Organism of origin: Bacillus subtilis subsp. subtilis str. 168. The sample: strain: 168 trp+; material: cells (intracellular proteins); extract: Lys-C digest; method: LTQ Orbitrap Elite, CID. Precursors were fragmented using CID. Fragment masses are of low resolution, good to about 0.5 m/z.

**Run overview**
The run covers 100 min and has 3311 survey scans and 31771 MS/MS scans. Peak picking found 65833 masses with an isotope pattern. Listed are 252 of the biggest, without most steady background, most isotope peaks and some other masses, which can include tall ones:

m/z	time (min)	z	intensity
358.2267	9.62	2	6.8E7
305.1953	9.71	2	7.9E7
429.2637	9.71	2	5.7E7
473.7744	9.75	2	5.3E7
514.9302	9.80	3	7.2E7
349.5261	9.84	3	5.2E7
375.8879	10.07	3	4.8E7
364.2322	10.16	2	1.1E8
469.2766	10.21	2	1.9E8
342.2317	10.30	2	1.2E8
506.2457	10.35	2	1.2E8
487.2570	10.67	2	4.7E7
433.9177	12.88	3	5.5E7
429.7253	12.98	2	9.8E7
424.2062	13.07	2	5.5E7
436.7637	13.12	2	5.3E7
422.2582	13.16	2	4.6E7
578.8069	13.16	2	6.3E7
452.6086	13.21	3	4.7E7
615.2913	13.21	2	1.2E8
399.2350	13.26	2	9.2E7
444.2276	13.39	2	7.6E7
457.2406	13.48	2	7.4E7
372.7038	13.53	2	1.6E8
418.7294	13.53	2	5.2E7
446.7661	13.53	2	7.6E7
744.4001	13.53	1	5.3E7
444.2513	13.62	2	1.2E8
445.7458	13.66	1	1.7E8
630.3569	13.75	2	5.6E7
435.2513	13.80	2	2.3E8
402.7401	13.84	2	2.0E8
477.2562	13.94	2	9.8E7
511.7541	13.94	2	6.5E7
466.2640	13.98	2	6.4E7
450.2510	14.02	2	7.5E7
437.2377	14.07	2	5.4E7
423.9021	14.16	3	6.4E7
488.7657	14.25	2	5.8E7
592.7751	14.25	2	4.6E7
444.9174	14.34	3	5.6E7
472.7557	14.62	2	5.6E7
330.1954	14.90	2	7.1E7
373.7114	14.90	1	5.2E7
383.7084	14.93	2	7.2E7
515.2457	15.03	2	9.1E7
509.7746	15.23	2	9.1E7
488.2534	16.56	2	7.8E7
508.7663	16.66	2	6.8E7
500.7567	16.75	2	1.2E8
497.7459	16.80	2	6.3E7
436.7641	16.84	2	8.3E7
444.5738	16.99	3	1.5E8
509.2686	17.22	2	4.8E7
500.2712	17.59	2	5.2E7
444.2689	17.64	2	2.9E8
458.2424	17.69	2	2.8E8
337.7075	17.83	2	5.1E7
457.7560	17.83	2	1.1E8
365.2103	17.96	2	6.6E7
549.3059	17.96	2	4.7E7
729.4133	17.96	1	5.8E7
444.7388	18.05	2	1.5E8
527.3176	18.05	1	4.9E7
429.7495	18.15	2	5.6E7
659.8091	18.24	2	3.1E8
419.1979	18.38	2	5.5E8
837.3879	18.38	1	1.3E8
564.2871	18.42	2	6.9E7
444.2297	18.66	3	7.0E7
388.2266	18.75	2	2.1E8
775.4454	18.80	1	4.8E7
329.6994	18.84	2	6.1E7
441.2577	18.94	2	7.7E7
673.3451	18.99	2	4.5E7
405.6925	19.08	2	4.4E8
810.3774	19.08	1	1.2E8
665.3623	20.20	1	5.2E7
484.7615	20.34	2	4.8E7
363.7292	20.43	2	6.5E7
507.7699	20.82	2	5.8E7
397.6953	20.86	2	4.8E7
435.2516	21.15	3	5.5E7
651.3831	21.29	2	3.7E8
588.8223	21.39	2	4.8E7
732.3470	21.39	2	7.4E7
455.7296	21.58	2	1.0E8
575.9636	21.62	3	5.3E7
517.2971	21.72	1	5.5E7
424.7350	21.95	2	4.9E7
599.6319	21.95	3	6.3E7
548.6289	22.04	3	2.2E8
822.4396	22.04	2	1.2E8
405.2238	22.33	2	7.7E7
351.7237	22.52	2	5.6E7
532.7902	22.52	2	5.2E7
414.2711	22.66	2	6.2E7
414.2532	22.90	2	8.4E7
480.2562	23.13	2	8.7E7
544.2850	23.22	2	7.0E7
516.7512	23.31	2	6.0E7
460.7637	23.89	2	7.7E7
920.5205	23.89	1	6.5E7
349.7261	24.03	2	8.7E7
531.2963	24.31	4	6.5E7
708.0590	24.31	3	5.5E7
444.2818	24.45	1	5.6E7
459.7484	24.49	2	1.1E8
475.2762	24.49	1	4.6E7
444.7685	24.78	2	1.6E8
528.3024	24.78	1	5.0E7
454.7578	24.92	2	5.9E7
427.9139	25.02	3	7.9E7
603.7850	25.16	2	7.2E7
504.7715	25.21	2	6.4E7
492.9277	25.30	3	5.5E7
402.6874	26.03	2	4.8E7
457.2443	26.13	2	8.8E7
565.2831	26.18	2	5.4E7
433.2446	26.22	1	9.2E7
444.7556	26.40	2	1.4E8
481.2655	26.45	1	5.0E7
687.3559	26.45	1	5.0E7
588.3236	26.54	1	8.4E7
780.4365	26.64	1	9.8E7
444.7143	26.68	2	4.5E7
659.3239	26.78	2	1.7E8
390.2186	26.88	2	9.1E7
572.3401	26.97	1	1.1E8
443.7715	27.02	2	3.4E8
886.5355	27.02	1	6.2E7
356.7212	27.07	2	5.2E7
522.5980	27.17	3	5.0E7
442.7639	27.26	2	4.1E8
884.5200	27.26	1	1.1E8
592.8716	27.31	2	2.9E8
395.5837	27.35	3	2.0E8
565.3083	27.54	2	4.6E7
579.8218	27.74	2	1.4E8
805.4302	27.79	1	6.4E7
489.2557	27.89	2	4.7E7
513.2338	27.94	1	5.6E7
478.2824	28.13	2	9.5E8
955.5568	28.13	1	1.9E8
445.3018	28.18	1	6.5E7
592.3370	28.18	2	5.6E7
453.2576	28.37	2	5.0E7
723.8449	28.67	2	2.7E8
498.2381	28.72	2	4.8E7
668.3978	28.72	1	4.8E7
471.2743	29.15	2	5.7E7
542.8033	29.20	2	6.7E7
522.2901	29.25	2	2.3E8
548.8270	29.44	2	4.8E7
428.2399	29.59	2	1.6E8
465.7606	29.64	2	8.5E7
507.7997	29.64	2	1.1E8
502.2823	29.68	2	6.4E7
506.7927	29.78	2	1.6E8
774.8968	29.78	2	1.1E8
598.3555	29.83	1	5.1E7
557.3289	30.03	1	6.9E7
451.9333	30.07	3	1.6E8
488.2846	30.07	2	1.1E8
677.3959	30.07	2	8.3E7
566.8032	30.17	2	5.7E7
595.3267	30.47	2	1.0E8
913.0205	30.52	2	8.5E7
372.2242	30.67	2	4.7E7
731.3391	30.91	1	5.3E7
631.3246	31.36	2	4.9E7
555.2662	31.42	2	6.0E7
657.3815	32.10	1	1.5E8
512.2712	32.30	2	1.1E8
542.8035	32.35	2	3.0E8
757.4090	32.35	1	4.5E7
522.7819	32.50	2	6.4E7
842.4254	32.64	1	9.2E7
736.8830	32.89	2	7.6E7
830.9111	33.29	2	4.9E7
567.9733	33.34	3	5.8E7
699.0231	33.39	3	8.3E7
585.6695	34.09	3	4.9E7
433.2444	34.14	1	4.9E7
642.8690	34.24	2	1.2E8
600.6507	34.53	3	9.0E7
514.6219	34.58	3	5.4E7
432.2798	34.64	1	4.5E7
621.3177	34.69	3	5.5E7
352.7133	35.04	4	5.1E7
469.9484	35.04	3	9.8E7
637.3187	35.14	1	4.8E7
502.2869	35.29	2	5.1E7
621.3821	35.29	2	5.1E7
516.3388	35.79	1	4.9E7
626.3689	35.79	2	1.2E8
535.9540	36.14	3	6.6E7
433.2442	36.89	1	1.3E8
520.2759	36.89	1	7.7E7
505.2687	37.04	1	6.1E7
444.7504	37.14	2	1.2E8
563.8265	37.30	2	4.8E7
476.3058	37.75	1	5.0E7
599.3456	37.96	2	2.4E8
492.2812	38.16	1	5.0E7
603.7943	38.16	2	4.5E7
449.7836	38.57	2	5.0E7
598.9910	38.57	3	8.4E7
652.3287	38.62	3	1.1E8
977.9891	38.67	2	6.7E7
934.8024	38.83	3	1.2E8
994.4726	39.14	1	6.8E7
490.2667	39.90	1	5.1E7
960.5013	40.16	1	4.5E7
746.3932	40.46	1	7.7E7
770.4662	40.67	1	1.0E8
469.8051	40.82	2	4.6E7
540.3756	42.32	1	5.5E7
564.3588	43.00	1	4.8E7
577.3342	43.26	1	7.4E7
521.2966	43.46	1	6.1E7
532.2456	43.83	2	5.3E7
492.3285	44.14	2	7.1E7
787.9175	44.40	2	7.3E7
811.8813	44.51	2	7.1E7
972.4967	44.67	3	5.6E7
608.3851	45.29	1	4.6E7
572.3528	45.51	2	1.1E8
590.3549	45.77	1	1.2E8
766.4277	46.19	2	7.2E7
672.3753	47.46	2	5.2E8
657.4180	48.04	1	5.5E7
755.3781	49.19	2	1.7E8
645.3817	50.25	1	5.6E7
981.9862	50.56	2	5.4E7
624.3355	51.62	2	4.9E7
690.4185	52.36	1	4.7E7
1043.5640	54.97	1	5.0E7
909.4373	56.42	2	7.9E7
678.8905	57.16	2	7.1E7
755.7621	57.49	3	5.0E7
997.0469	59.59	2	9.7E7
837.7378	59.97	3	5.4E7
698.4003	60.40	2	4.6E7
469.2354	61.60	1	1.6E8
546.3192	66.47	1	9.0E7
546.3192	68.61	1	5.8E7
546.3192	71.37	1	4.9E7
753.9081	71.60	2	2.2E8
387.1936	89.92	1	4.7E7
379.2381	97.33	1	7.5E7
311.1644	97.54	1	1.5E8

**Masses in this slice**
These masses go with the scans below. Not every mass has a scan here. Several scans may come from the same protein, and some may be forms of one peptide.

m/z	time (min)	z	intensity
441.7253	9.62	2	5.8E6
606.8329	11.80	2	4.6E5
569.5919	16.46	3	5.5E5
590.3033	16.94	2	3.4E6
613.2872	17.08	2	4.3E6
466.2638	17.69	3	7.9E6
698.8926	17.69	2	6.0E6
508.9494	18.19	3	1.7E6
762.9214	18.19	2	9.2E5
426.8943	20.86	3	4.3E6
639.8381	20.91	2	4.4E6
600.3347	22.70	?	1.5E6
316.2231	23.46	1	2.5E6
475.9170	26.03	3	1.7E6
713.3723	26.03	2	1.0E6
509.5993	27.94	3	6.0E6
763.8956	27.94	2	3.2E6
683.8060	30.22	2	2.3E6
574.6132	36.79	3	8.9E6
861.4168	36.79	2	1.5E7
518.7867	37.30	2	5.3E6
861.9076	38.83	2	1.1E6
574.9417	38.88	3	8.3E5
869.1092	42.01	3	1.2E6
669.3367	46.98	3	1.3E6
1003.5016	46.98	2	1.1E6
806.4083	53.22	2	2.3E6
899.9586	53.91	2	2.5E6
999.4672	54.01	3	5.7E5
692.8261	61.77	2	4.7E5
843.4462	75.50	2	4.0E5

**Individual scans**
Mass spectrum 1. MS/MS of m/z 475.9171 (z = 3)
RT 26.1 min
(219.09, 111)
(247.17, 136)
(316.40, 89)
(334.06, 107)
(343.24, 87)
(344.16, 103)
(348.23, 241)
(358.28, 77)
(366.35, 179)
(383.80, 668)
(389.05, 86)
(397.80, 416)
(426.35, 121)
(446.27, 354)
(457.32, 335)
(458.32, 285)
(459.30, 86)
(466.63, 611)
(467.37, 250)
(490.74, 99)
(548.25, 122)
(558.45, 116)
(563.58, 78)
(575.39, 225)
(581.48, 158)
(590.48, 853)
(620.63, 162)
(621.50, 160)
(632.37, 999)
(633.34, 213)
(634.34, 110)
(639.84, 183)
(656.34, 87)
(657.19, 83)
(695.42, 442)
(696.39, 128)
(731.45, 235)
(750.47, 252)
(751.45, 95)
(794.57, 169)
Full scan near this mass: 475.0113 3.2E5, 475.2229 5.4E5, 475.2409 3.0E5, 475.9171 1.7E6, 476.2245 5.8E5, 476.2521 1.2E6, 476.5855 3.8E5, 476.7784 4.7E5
Top hit: FVRYEVGEGIEK, 99%
Source protein: Elongation factor Ts (tsf, P80700)
What each peak is: [(247.17, "b2"), (348.23, "b5 2+"), (366.35, "y7 2+"), (397.80, "b6 2+"), (426.35, "b7 2+"), (446.27, "y4"), (490.74, "b8 2+"), (575.39, "y5"), (581.48, "y10-H2O 2+"), (590.48, "y10 2+"), (632.37, "y6"), (633.34, "y6 isotope"), (639.84, "y11 2+"), (695.42, "b5"), (696.39, "b5 isotope"), (731.45, "y7"), (794.57, "b6")]

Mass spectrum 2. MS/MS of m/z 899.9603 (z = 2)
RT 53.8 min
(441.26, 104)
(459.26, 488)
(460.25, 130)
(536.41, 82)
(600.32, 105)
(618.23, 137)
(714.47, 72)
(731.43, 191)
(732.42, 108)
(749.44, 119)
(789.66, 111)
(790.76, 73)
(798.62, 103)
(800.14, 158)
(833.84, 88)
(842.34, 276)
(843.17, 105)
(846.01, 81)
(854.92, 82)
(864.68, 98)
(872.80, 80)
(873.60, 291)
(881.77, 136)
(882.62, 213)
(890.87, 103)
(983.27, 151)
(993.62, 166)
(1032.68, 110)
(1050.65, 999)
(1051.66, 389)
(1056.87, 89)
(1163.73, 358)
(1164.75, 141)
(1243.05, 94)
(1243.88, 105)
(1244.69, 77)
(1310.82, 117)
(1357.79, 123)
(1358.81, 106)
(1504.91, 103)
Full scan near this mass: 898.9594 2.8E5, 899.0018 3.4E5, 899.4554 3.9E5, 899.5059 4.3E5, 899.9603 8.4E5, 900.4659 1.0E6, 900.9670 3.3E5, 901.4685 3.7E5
Top hit: TVNSSFIGTNLEEFLK, 90%
Source protein: Uncharacterized isochorismatase family protein YrdC (yrdC, O07081)
What each peak is: [(536.41, "y4"), (731.43, "b7-H2O"), (749.44, "b7"), (800.14, "y14 2+"), (890.87, "p-H2O 2+"), (993.62, "y8"), (1032.68, "y9-H2O"), (1050.65, "y9"), (1051.66, "y9 isotope"), (1163.73, "y10"), (1164.75, "y10 isotope"), (1310.82, "y11")]

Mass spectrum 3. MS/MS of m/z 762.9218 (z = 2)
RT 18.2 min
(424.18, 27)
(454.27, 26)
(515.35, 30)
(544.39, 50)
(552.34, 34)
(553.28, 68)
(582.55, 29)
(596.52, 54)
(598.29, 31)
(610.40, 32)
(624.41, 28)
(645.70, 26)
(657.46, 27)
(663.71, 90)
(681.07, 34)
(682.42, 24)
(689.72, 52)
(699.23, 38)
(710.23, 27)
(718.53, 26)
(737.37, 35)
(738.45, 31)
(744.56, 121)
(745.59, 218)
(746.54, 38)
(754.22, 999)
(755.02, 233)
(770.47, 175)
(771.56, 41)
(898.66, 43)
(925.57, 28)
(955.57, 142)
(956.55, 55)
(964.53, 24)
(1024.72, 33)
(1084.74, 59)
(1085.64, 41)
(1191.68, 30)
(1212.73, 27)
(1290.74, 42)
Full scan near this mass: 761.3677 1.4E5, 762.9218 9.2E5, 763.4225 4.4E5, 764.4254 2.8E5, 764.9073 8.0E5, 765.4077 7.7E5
Top hit: QALQEGKPENIVAK, 99%
Source protein: Elongation factor Ts (tsf, P80700)
What each peak is: [(424.18, "b4-NH3"), (544.39, "y5"), (552.34, "b5-H2O"), (553.28, "b5-NH3"), (610.40, "b6-NH3"), (663.71, "y12 2+"), (737.37, "b7-H2O"), (754.22, "p-H2O 2+"), (770.47, "y7"), (771.56, "y7 isotope"), (898.66, "y8"), (955.57, "y9"), (956.55, "y9 isotope"), (964.53, "b9-NH3"), (1084.74, "y10"), (1085.64, "y10 isotope"), (1191.68, "b11-NH3"), (1212.73, "y11"), (1290.74, "b12-NH3")]

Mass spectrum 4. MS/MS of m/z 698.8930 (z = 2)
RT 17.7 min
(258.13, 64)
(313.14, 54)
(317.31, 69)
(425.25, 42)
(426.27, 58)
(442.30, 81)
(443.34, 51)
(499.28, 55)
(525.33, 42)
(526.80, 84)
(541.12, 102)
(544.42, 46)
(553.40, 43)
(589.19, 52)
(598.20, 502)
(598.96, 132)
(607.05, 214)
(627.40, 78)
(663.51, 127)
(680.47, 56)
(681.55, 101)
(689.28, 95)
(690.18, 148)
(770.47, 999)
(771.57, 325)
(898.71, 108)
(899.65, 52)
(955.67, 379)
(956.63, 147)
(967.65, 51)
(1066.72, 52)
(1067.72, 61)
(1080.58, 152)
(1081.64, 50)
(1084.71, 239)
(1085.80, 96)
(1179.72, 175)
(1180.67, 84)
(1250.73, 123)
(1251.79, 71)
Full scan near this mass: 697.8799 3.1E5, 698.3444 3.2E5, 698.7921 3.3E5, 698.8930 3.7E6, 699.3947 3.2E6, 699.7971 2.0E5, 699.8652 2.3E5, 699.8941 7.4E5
Compared with scan 3, the neutral mass is about 128.06 Da lighter. Shared peaks include scan 3's y5, y7, y8, y9, y10 and y12 2+.
Top hit: ALQEGKPENIVAK, 99%
Source protein: Elongation factor Ts (tsf, P80700)
What each peak is: [(313.14, "b3"), (317.31, "y3"), (425.25, "b4-NH3"), (442.30, "b4"), (499.28, "b5"), (541.12, "b10 2+"), (544.42, "y5"), (598.20, "y11-H2O 2+"), (607.05, "y11 2+"), (627.40, "b6"), (663.51, "y12 2+"), (690.18, "p-H2O 2+"), (770.47, "y7"), (771.57, "y7 isotope"), (898.71, "y8"), (899.65, "y8 isotope"), (955.67, "y9"), (956.63, "y9 isotope"), (967.65, "b9"), (1066.72, "y10-H2O"), (1067.72, "y10-NH3"), (1080.58, "b10"), (1081.64, "b10 isotope"), (1084.71, "y10"), (1085.80, "y10 isotope"), (1179.72, "b11"), (1180.67, "b11 isotope"), (1250.73, "b12"), (1251.79, "b12 isotope")]

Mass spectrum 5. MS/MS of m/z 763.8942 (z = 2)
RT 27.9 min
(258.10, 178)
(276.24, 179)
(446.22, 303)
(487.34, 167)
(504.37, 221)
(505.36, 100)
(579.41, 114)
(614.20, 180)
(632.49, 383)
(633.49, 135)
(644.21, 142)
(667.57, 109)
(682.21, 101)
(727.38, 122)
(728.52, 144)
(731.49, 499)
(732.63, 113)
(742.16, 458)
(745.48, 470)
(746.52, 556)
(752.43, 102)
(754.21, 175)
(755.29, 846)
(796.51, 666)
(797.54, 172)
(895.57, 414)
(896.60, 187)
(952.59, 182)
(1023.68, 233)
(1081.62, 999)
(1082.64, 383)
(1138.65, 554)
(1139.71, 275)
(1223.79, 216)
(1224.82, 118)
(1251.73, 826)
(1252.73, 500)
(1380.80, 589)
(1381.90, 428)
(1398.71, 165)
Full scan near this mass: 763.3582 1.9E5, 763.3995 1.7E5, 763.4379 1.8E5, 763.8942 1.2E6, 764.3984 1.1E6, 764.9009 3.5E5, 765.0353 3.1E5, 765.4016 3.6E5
Against scan 1, the neutral mass is about 101.04 Da heavier. Recurring here: that scan's y4, y6 and y7. Shifted by that mass: that scan's b5 to 796.51 (b6 here), b6 to 895.57 (b7 here).
Top hit: TFVRYEVGEGIEK, 99%
Source protein: Elongation factor Ts (tsf, P80700)
What each peak is: [(276.24, "y2"), (446.22, "y4"), (487.34, "b4-NH3"), (504.37, "b4"), (505.36, "b4 isotope"), (632.49, "y6"), (633.49, "y6 isotope"), (667.57, "b5"), (731.49, "y7"), (732.63, "y7 isotope"), (755.29, "p-H2O 2+"), (796.51, "b6"), (797.54, "b6 isotope"), (895.57, "b7"), (896.60, "b7 isotope"), (952.59, "b8"), (1023.68, "y9"), (1081.62, "b9"), (1082.64, "b9 isotope"), (1138.65, "b10"), (1139.71, "b10 isotope"), (1251.73, "b11"), (1252.73, "b11 isotope"), (1380.80, "b12"), (1381.90, "b12 isotope")]

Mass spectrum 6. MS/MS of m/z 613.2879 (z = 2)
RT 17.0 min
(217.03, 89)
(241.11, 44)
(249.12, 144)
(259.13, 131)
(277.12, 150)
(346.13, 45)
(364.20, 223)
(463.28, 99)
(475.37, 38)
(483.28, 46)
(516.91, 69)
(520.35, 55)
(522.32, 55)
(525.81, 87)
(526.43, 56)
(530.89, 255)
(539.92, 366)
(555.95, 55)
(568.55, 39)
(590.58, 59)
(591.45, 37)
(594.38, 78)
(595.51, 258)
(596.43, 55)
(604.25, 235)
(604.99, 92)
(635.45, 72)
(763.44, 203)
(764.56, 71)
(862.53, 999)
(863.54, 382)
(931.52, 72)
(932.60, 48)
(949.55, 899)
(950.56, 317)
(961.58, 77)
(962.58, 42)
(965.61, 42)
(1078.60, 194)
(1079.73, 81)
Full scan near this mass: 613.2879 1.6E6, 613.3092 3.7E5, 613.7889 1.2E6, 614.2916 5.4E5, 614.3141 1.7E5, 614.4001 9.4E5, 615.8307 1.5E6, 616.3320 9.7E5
Top hit: YISRDQVSEE, 99%
Source protein: Elongation factor Ts (tsf, P80700)
What each peak is: [(249.12, "a2"), (259.13, "y2-H2O or b2-H2O"), (277.12, "y2"), (364.20, "y3 or b3"), (463.28, "y4"), (520.35, "b4"), (530.89, "b9-H2O 2+"), (539.92, "b9 2+"), (604.25, "p-H2O 2+"), (635.45, "b5"), (763.44, "b6"), (764.56, "b6 isotope"), (862.53, "y7 or b7"), (949.55, "y8 or b8"), (1078.60, "b9"), (1079.73, "b9 isotope")]

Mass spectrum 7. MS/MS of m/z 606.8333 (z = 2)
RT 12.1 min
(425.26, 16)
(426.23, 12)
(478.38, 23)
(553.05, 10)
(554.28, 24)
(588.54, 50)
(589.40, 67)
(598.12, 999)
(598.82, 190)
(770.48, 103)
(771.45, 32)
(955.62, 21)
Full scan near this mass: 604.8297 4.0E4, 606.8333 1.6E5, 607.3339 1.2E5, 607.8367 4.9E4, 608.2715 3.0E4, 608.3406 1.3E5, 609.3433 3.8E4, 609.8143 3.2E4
Top hit: QEGKPENIVAK, 60%
Source protein: Elongation factor Ts (tsf, P80700), if the peptide is right
What each peak is: [(425.26, "b4-H2O"), (478.38, "y9 2+"), (598.12, "p-H2O 2+"), (770.48, "y7"), (771.45, "y7 isotope"), (955.62, "y9")]

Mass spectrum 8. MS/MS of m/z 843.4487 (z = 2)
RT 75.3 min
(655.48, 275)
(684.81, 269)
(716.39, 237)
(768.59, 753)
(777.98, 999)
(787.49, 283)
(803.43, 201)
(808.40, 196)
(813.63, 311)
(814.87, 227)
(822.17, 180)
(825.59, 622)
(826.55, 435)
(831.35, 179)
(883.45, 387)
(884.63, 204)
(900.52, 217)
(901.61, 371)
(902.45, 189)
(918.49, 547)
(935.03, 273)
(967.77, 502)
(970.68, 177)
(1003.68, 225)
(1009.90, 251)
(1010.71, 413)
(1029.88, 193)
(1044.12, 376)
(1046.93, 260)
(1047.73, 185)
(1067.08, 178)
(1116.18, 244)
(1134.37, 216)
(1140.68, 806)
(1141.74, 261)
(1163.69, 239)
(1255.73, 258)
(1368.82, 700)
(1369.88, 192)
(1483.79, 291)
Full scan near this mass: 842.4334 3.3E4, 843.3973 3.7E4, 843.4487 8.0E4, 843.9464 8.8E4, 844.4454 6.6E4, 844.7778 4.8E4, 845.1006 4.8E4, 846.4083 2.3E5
Top hit: IAILDEIDSGLDIDAL, 99%
Source protein: Vegetative protein 296 (sufC, P80866)
What each peak is: [(655.48, "b6"), (716.39, "y7"), (768.59, "b7"), (803.43, "y8"), (883.45, "b8"), (884.63, "b8 isotope"), (900.52, "y9-H2O"), (918.49, "y9"), (970.68, "b9"), (1140.68, "b11"), (1141.74, "b11 isotope"), (1255.73, "b12"), (1368.82, "b13"), (1369.88, "b13 isotope"), (1483.79, "b14")]

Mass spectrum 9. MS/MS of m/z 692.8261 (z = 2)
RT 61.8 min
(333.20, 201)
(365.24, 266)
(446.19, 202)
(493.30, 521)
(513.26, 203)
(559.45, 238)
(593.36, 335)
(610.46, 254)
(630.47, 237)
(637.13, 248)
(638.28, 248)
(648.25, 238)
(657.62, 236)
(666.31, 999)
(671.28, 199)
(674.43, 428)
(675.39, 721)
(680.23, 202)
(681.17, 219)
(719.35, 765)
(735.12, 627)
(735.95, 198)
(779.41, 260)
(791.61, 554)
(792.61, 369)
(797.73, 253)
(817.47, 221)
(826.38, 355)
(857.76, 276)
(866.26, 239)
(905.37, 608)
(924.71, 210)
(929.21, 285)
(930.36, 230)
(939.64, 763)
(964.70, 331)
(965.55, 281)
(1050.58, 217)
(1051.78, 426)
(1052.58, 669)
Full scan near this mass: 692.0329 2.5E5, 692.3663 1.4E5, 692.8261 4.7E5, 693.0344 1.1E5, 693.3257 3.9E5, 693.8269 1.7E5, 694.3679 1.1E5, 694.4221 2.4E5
Top hit: FFEEIC(+57.02)LLDQA, 80%
Source protein: Elongation factor Ts (tsf, P80700), if the peptide is right
What each peak is: [(333.20, "y3"), (446.19, "y4"), (559.45, "y5"), (648.25, "b5-H2O"), (666.31, "b5"), (719.35, "y6"), (826.38, "b6"), (1052.58, "b8")]

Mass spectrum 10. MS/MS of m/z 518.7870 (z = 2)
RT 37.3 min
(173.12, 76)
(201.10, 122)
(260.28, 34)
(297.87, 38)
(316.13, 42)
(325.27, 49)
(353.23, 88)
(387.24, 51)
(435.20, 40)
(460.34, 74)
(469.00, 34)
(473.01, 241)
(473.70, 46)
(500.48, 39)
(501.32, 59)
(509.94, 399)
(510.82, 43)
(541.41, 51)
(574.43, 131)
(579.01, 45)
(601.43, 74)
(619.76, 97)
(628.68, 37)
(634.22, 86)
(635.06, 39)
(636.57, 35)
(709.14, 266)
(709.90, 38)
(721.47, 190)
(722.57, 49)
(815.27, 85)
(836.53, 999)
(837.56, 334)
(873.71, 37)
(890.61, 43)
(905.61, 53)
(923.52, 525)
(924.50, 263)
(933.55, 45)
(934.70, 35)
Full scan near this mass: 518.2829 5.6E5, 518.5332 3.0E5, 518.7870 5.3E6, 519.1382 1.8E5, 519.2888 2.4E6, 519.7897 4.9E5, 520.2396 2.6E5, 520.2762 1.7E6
Top hit: ISDFNSILK, 99%
Source protein: Enoyl-[acyl-carrier-protein] reductase [NADH] FabI (fabI, P54616)
What each peak is: [(173.12, "a2"), (201.10, "b2"), (260.28, "y2"), (316.13, "b3"), (460.34, "y4"), (509.94, "p-H2O 2+"), (574.43, "y5"), (721.47, "y6"), (722.57, "y6 isotope"), (836.53, "y7"), (837.56, "y7 isotope"), (890.61, "b8"), (905.61, "y8-H2O"), (923.52, "y8"), (924.50, "y8 isotope")]

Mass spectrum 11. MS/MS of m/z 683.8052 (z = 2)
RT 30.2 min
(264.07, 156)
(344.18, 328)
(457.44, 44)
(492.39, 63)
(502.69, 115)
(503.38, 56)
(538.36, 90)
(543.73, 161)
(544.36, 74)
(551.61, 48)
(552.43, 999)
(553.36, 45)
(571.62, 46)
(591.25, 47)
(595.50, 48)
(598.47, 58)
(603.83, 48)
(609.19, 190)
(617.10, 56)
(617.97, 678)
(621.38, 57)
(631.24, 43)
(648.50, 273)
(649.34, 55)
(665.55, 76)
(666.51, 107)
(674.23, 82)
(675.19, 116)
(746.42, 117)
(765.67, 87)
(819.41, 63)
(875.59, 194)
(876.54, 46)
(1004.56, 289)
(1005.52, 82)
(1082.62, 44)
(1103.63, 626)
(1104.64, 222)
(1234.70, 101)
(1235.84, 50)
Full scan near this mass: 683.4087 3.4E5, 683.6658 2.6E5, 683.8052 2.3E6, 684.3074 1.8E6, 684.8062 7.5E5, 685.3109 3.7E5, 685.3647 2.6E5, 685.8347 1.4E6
Top hit: RQENFAEEVMN, 99%
Source protein: Elongation factor Ts (tsf, P80700)
What each peak is: [(264.07, "y2"), (492.39, "y4"), (552.43, "b9 2+"), (617.97, "b10 2+"), (621.38, "y5"), (746.42, "b6"), (875.59, "b7"), (876.54, "b7 isotope"), (1004.56, "b8"), (1005.52, "b8 isotope"), (1082.62, "y9"), (1103.63, "b9"), (1104.64, "b9 isotope"), (1234.70, "b10"), (1235.84, "b10 isotope")]

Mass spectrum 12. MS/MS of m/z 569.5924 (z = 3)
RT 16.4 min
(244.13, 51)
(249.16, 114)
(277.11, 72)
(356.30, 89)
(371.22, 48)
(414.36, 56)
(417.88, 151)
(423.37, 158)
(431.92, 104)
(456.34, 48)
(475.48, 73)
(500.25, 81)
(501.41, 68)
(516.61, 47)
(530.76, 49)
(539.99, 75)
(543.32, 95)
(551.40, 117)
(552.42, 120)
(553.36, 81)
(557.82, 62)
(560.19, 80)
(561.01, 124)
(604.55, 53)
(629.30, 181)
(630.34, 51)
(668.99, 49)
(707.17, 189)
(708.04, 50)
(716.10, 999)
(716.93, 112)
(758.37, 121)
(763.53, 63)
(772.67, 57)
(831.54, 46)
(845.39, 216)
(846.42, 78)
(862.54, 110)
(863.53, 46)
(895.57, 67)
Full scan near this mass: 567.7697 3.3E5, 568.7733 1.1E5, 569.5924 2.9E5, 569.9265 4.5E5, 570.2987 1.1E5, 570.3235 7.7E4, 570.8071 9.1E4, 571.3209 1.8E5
Top hit: YISRDQVSEEETNH, 99%
Source protein: Elongation factor Ts (tsf, P80700)
What each peak is: [(249.16, "a2"), (277.11, "b2"), (371.22, "y3"), (423.37, "y7 2+"), (431.92, "b7 2+"), (475.48, "b8 2+"), (500.25, "y4"), (530.76, "b9-H2O 2+"), (539.99, "b9 2+"), (604.55, "b10 2+"), (629.30, "y5"), (630.34, "y5 isotope"), (668.99, "b11 2+"), (716.10, "y12 2+"), (758.37, "y6"), (772.67, "y13 2+"), (845.39, "y7"), (846.42, "y7 isotope"), (862.54, "b7"), (863.53, "b7 isotope")]

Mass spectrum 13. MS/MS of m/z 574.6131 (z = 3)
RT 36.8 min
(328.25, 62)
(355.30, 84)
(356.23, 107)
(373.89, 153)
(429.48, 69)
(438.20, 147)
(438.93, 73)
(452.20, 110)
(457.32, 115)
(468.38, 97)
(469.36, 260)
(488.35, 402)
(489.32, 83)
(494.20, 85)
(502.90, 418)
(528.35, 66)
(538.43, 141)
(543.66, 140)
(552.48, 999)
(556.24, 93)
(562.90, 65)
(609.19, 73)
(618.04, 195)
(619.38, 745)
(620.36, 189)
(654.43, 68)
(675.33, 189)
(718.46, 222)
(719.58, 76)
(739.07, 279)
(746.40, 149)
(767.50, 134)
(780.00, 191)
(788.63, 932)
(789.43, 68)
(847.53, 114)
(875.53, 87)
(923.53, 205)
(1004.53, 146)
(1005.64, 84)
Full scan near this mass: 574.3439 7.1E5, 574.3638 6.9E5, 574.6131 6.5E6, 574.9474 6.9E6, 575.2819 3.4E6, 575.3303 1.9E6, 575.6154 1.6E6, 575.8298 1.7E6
Against scan 11, this peptide measures about 355.22 Da heavier. The peaks in common include scan 11's b6, b7, b8, b9 2+ and b10 2+. Moved by the same mass: that scan's y2 to 619.38 (y5 here), y4 to 847.53 (y7 here).
Top hit: RQENFAEEVMNQVK, 99%
Source protein: Elongation factor Ts (tsf, P80700)
What each peak is: [(356.23, "y3-H2O"), (373.89, "b6 2+"), (429.48, "b7-H2O 2+"), (438.20, "b7 2+"), (488.35, "y4"), (489.32, "y4 isotope"), (502.90, "b8 2+"), (528.35, "b4"), (552.48, "b9 2+"), (618.04, "b10 2+"), (619.38, "y5"), (620.36, "y5 isotope"), (675.33, "b5"), (718.46, "y6"), (739.07, "b12 2+"), (746.40, "b6"), (788.63, "b13 2+"), (847.53, "y7"), (875.53, "b7"), (1004.53, "b8"), (1005.64, "b8 isotope")]

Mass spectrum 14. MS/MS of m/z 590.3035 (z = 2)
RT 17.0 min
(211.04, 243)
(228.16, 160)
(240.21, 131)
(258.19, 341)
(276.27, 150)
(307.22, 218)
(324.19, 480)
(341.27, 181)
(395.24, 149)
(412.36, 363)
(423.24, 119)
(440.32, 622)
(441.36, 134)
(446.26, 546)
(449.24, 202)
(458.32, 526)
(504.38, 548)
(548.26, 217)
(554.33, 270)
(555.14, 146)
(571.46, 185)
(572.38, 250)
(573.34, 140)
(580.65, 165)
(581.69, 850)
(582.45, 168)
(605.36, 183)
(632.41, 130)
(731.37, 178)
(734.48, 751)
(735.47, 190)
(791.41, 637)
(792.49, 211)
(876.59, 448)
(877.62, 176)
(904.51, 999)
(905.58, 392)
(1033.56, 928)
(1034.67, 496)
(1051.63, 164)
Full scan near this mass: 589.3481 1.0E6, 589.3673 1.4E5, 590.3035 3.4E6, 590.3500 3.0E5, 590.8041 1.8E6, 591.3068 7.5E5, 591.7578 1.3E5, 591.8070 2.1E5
Relative to scan 1, this peptide measures about 246.14 Da lighter. Shared peaks include scan 1's y4, y6 and y7. Moved by the same mass: scan 1's b5 to 449.24 (b3 here), b6 to 548.26 (b4 here).
Top hit: RYEVGEGIEK, 99%
Source protein: Elongation factor Ts (tsf, P80700)
What each peak is: [(258.19, "y2-H2O"), (276.27, "y2"), (446.26, "y4"), (449.24, "b3"), (548.26, "b4"), (581.69, "p-H2O 2+"), (605.36, "b5"), (632.41, "y6"), (731.37, "y7"), (734.48, "b6"), (735.47, "b6 isotope"), (791.41, "b7"), (792.49, "b7 isotope"), (904.51, "b8"), (905.58, "b8 isotope"), (1033.56, "b9"), (1034.67, "b9 isotope")]

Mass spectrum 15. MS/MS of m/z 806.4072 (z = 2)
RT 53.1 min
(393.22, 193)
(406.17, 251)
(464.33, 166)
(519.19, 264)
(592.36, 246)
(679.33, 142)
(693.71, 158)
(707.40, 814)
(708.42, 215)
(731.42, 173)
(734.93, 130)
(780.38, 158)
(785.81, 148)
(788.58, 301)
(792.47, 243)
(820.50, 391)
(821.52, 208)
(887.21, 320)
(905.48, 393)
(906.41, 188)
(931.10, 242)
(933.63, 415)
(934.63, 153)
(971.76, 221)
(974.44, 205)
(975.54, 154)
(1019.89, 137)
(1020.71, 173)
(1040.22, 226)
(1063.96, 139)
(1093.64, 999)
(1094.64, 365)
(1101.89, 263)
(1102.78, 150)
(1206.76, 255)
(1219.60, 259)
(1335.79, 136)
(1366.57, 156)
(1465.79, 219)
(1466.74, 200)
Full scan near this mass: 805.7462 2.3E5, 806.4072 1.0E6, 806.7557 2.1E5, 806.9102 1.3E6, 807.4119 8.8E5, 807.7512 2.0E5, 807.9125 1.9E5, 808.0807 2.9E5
Top hit: FEEIC(+57.02)LLDQAFVK, 99%
Source protein: Elongation factor Ts (tsf, P80700)
What each peak is: [(393.22, "y3"), (406.17, "b3"), (464.33, "y4"), (519.19, "b4"), (592.36, "y5"), (679.33, "b5"), (707.40, "y6"), (708.42, "y6 isotope"), (792.47, "b6"), (820.50, "y7"), (821.52, "y7 isotope"), (905.48, "b7"), (906.41, "b7 isotope"), (933.63, "y8"), (934.63, "y8 isotope"), (1093.64, "y9"), (1094.64, "y9 isotope"), (1206.76, "y10"), (1219.60, "b10"), (1335.79, "y11"), (1366.57, "b11"), (1465.79, "b12"), (1466.74, "b12 isotope")]

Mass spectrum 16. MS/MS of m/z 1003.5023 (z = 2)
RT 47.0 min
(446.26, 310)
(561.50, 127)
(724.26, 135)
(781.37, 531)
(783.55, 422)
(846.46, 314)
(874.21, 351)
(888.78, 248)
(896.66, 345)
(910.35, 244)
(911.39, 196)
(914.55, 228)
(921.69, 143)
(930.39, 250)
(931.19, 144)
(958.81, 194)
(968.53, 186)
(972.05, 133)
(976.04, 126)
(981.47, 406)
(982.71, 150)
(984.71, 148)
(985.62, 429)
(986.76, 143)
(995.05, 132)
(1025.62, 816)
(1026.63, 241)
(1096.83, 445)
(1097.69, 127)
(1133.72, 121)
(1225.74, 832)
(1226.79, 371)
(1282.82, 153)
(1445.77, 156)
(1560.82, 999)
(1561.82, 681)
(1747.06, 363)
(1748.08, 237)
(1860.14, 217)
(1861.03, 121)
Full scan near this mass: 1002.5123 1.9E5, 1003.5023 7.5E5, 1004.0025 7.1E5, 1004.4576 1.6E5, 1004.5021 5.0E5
Top hit: GGAELAQRLEAEGYDWIK, 99%
Source protein: Vegetative protein 296 (sufC, P80866)
What each peak is: [(446.26, "y3"), (561.50, "y4"), (724.26, "y5"), (781.37, "y6"), (783.55, "b8"), (846.46, "y14 2+"), (874.21, "b16 2+"), (896.66, "b9"), (910.35, "y7"), (981.47, "y8"), (1025.62, "b10"), (1026.63, "b10 isotope"), (1096.83, "b11"), (1097.69, "b11 isotope"), (1225.74, "b12"), (1226.79, "b12 isotope"), (1282.82, "b13"), (1445.77, "b14"), (1560.82, "b15"), (1561.82, "b15 isotope"), (1747.06, "b16"), (1748.08, "b16 isotope"), (1860.14, "b17"), (1861.03, "b17 isotope")]

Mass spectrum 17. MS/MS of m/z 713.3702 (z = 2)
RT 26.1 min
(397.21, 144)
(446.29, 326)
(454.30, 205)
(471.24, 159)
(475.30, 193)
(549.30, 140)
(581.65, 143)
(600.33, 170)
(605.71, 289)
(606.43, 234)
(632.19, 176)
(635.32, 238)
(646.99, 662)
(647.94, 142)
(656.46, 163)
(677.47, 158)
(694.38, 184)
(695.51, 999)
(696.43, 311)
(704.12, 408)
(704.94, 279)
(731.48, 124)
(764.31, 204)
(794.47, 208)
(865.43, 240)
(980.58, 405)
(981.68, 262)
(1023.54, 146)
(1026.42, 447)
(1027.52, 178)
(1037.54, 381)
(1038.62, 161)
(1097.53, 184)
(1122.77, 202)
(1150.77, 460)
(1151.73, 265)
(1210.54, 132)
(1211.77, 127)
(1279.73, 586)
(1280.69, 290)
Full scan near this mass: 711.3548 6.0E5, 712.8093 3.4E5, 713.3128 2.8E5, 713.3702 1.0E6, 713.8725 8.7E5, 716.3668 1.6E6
Same neutral mass as scan 1, at another charge and at about the same time. Recurring here: scan 1's b5, b6, y4 and y7.
Top hit: FVRYEVGEGIEK, 99%
Source protein: Elongation factor Ts (tsf, P80700)
What each peak is: [(446.29, "y4"), (549.30, "b4-NH3"), (677.47, "b5-H2O"), (695.51, "b5"), (696.43, "b5 isotope"), (704.12, "p-H2O 2+"), (731.48, "y7"), (794.47, "b6"), (980.58, "b8"), (981.68, "b8 isotope"), (1023.54, "y9"), (1037.54, "b9"), (1038.62, "b9 isotope"), (1150.77, "b10"), (1151.73, "b10 isotope"), (1279.73, "b11"), (1280.69, "b11 isotope")]

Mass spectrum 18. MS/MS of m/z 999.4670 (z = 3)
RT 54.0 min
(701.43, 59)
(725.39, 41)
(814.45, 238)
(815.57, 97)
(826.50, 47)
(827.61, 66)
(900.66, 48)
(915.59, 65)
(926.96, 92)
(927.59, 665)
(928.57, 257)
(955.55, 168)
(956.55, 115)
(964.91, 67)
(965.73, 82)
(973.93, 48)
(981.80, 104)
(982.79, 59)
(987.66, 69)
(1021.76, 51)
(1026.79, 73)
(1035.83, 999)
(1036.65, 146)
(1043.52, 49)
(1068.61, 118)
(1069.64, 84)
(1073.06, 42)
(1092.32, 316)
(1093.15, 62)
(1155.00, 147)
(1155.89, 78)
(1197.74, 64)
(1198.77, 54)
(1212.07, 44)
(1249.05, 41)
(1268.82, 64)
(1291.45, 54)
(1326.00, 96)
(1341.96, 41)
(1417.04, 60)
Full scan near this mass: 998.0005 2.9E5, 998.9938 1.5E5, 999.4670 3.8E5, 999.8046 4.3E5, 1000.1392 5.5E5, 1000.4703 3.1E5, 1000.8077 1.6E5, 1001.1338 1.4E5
Top hit: DRNDSIILPC(+57.02)DVTNDAEIETC(+57.02)FASIK, 90%
Source protein: Enoyl-[acyl-carrier-protein] reductase [NADH] FabI (fabI, P54616)
What each peak is: [(701.43, "b6"), (725.39, "y6"), (814.45, "b7"), (815.57, "b7 isotope"), (826.50, "y7"), (900.66, "b16 2+"), (927.59, "b8"), (928.57, "b8 isotope"), (955.55, "y8"), (956.55, "y8 isotope"), (1021.76, "b18 2+"), (1035.83, "y18 2+"), (1068.61, "y9"), (1069.64, "y9 isotope"), (1092.32, "y19 2+"), (1197.74, "y10"), (1198.77, "y10 isotope"), (1268.82, "y11"), (1326.00, "b23 2+")]

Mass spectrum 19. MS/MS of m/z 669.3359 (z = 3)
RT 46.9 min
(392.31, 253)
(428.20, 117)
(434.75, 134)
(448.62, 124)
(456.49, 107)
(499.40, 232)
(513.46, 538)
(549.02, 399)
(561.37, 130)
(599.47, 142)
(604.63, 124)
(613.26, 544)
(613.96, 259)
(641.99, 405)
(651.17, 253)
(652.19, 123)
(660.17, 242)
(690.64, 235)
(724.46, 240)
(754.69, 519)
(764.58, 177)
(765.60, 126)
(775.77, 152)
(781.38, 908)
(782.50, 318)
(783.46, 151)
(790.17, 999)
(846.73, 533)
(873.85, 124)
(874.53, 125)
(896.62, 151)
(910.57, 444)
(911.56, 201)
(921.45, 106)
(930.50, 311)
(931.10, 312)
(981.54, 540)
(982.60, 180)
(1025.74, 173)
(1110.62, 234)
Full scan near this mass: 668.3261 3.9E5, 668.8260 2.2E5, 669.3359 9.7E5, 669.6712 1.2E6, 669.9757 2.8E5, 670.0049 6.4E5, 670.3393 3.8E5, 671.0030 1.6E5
Same neutral mass as scan 16, in a different charge state and at about the same time. The peaks in common include scan 16's b10, b16 2+, y4, y5, y6, y7, y8 and y14 2+.
Top hit: GGAELAQRLEAEGYDWIK, 99%
Source protein: Vegetative protein 296 (sufC, P80866)
What each peak is: [(392.31, "b8 2+"), (428.20, "b5"), (499.40, "b6"), (513.46, "b10 2+"), (549.02, "b11 2+"), (561.37, "y4"), (599.47, "a7"), (604.63, "b12-H2O 2+"), (613.26, "b12 2+"), (641.99, "b13 2+"), (690.64, "y11 2+"), (724.46, "y5"), (754.69, "y12 2+"), (781.38, "y6"), (782.50, "y6 isotope"), (790.17, "y13 2+"), (846.73, "y14 2+"), (873.85, "b16 2+"), (896.62, "b9"), (910.57, "y7"), (911.56, "y7 isotope"), (930.50, "b17 2+"), (981.54, "y8"), (982.60, "y8 isotope"), (1025.74, "b10"), (1110.62, "y9")]

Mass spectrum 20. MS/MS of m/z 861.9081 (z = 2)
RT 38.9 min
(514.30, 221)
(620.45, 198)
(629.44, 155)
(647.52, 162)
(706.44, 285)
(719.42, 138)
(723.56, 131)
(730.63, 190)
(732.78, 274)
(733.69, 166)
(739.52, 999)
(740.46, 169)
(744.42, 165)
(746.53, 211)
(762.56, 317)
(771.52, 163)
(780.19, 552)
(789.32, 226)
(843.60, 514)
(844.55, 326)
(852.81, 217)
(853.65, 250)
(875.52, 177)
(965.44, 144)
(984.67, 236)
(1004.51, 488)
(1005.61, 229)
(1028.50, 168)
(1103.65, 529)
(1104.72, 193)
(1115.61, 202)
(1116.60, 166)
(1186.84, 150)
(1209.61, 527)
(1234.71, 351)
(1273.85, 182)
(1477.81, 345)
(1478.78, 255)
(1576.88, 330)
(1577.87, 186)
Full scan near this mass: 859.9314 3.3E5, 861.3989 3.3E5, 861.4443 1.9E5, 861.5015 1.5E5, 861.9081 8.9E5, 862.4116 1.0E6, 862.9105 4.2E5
Against scan 13, this peptide measures about 0.98 Da heavier. Recurring here: that scan's b6, b7, b8 and b12 2+.
Top hit: RQENFAEEVMNQ(+0.98)VK, 90%; else RQENFAEEVMN(+0.98)QVK, 10%
Source protein: Elongation factor Ts (tsf, P80700)
What each peak is (best match): [(620.45, "y5"), (647.52, "a5"), (719.42, "y6"), (739.52, "b12 2+"), (746.53, "b6"), (875.52, "b7"), (1004.51, "b8"), (1005.61, "b8 isotope"), (1103.65, "b9"), (1104.72, "b9 isotope"), (1234.71, "b10"), (1477.81, "b12"), (1478.78, "b12 isotope"), (1576.88, "b13"), (1577.87, "b13 isotope")]

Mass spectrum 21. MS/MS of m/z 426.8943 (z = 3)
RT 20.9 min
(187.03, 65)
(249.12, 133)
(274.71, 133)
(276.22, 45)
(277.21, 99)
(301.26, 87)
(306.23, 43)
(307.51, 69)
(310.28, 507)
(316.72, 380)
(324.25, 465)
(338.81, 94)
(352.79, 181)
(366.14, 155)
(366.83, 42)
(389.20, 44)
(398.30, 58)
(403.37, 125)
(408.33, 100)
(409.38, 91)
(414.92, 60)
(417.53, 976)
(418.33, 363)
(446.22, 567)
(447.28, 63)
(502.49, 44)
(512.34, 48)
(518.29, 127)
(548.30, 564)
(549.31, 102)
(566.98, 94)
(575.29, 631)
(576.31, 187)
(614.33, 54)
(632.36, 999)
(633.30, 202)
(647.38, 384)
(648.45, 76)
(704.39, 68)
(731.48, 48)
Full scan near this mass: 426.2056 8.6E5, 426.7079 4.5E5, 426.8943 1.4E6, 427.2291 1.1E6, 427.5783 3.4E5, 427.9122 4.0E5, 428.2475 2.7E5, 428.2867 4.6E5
Compared with scan 14, this peptide measures about 99.07 Da heavier. Shared peaks include scan 14's y2, y4, y6 and y7. Shifted by that mass: that scan's b3 to 548.30 (b4 here), b4 to 647.38 (b5 here), b5 to 704.39 (b6 here).
Top hit: VRYEVGEGIEK, 99%
Source protein: Elongation factor Ts (tsf, P80700)
What each peak is: [(274.71, "b4 2+"), (276.22, "y2"), (316.72, "y6 2+"), (324.25, "b5 2+"), (352.79, "b6 2+"), (366.14, "y7 2+"), (389.20, "y3"), (408.33, "b7-H2O 2+"), (417.53, "b7 2+"), (446.22, "y4"), (447.28, "y4 isotope"), (502.49, "b9 2+"), (512.34, "y9 2+"), (548.30, "b4"), (549.31, "b4 isotope"), (566.98, "b10 2+"), (575.29, "y5"), (576.31, "y5 isotope"), (614.33, "y6-H2O"), (632.36, "y6"), (633.30, "y6 isotope"), (647.38, "b5"), (648.45, "b5 isotope"), (704.39, "b6"), (731.48, "y7")]

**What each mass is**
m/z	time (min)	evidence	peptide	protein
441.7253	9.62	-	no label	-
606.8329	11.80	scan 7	QEGKPENIVAK (uncertain)	tsf, if the peptide is right
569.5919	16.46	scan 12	YISRDQVSEEETNH	tsf
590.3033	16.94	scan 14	RYEVGEGIEK	tsf
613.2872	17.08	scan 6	YISRDQVSEE	tsf
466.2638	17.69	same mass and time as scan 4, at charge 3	ALQEGKPENIVAK	tsf
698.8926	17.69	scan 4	ALQEGKPENIVAK	tsf
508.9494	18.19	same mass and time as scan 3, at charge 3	QALQEGKPENIVAK	tsf
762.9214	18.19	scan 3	QALQEGKPENIVAK	tsf
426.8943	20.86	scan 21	VRYEVGEGIEK	tsf
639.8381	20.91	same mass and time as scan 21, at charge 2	VRYEVGEGIEK	tsf
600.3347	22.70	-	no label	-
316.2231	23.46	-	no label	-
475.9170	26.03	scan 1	FVRYEVGEGIEK	tsf
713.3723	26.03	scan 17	FVRYEVGEGIEK	tsf
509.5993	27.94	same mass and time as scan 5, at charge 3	TFVRYEVGEGIEK	tsf
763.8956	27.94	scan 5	TFVRYEVGEGIEK	tsf
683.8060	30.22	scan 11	RQENFAEEVMN	tsf
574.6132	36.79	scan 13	RQENFAEEVMNQVK	tsf
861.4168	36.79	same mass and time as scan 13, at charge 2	RQENFAEEVMNQVK	tsf
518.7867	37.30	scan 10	ISDFNSILK	fabI
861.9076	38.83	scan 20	RQENFAEEVMNQ(+0.98)VK (site uncertain)	tsf
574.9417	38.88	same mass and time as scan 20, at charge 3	RQENFAEEVMNQ(+0.98)VK (site uncertain)	tsf
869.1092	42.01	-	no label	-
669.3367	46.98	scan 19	GGAELAQRLEAEGYDWIK	sufC
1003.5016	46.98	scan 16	GGAELAQRLEAEGYDWIK	sufC
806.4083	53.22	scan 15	FEEIC(+57.02)LLDQAFVK	tsf
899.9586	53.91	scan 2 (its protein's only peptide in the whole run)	TVNSSFIGTNLEEFLK	yrdC (rests on one peptide)
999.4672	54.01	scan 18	DRNDSIILPC(+57.02)DVTNDAEIETC(+57.02)FASIK	fabI
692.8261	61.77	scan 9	FFEEIC(+57.02)LLDQA (uncertain)	tsf, if the peptide is right
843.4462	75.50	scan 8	IAILDEIDSGLDIDAL	sufC

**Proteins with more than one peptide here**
- Scans 1, 3, 4, 5, 6, 11, 12, 13, 14, 15, 17, 20 and 21: 11 peptides of Elongation factor Ts (tsf, P80700). These scans cover residues 191-204, 212-225, 235-247 and 266-292 of its 293 residues. Scans 7 and 9 may belong here too.
- Scans 8, 16 and 19: 2 peptides of Vegetative protein 296 (sufC, P80866). These scans cover residues 168-183 and 230-247 of its 261 residues.
- Scans 10 and 18: 2 peptides of Enoyl-[acyl-carrier-protein] reductase [NADH] FabI (fabI, P54616). These scans cover residues 57-82 and 202-210 of its 258 residues.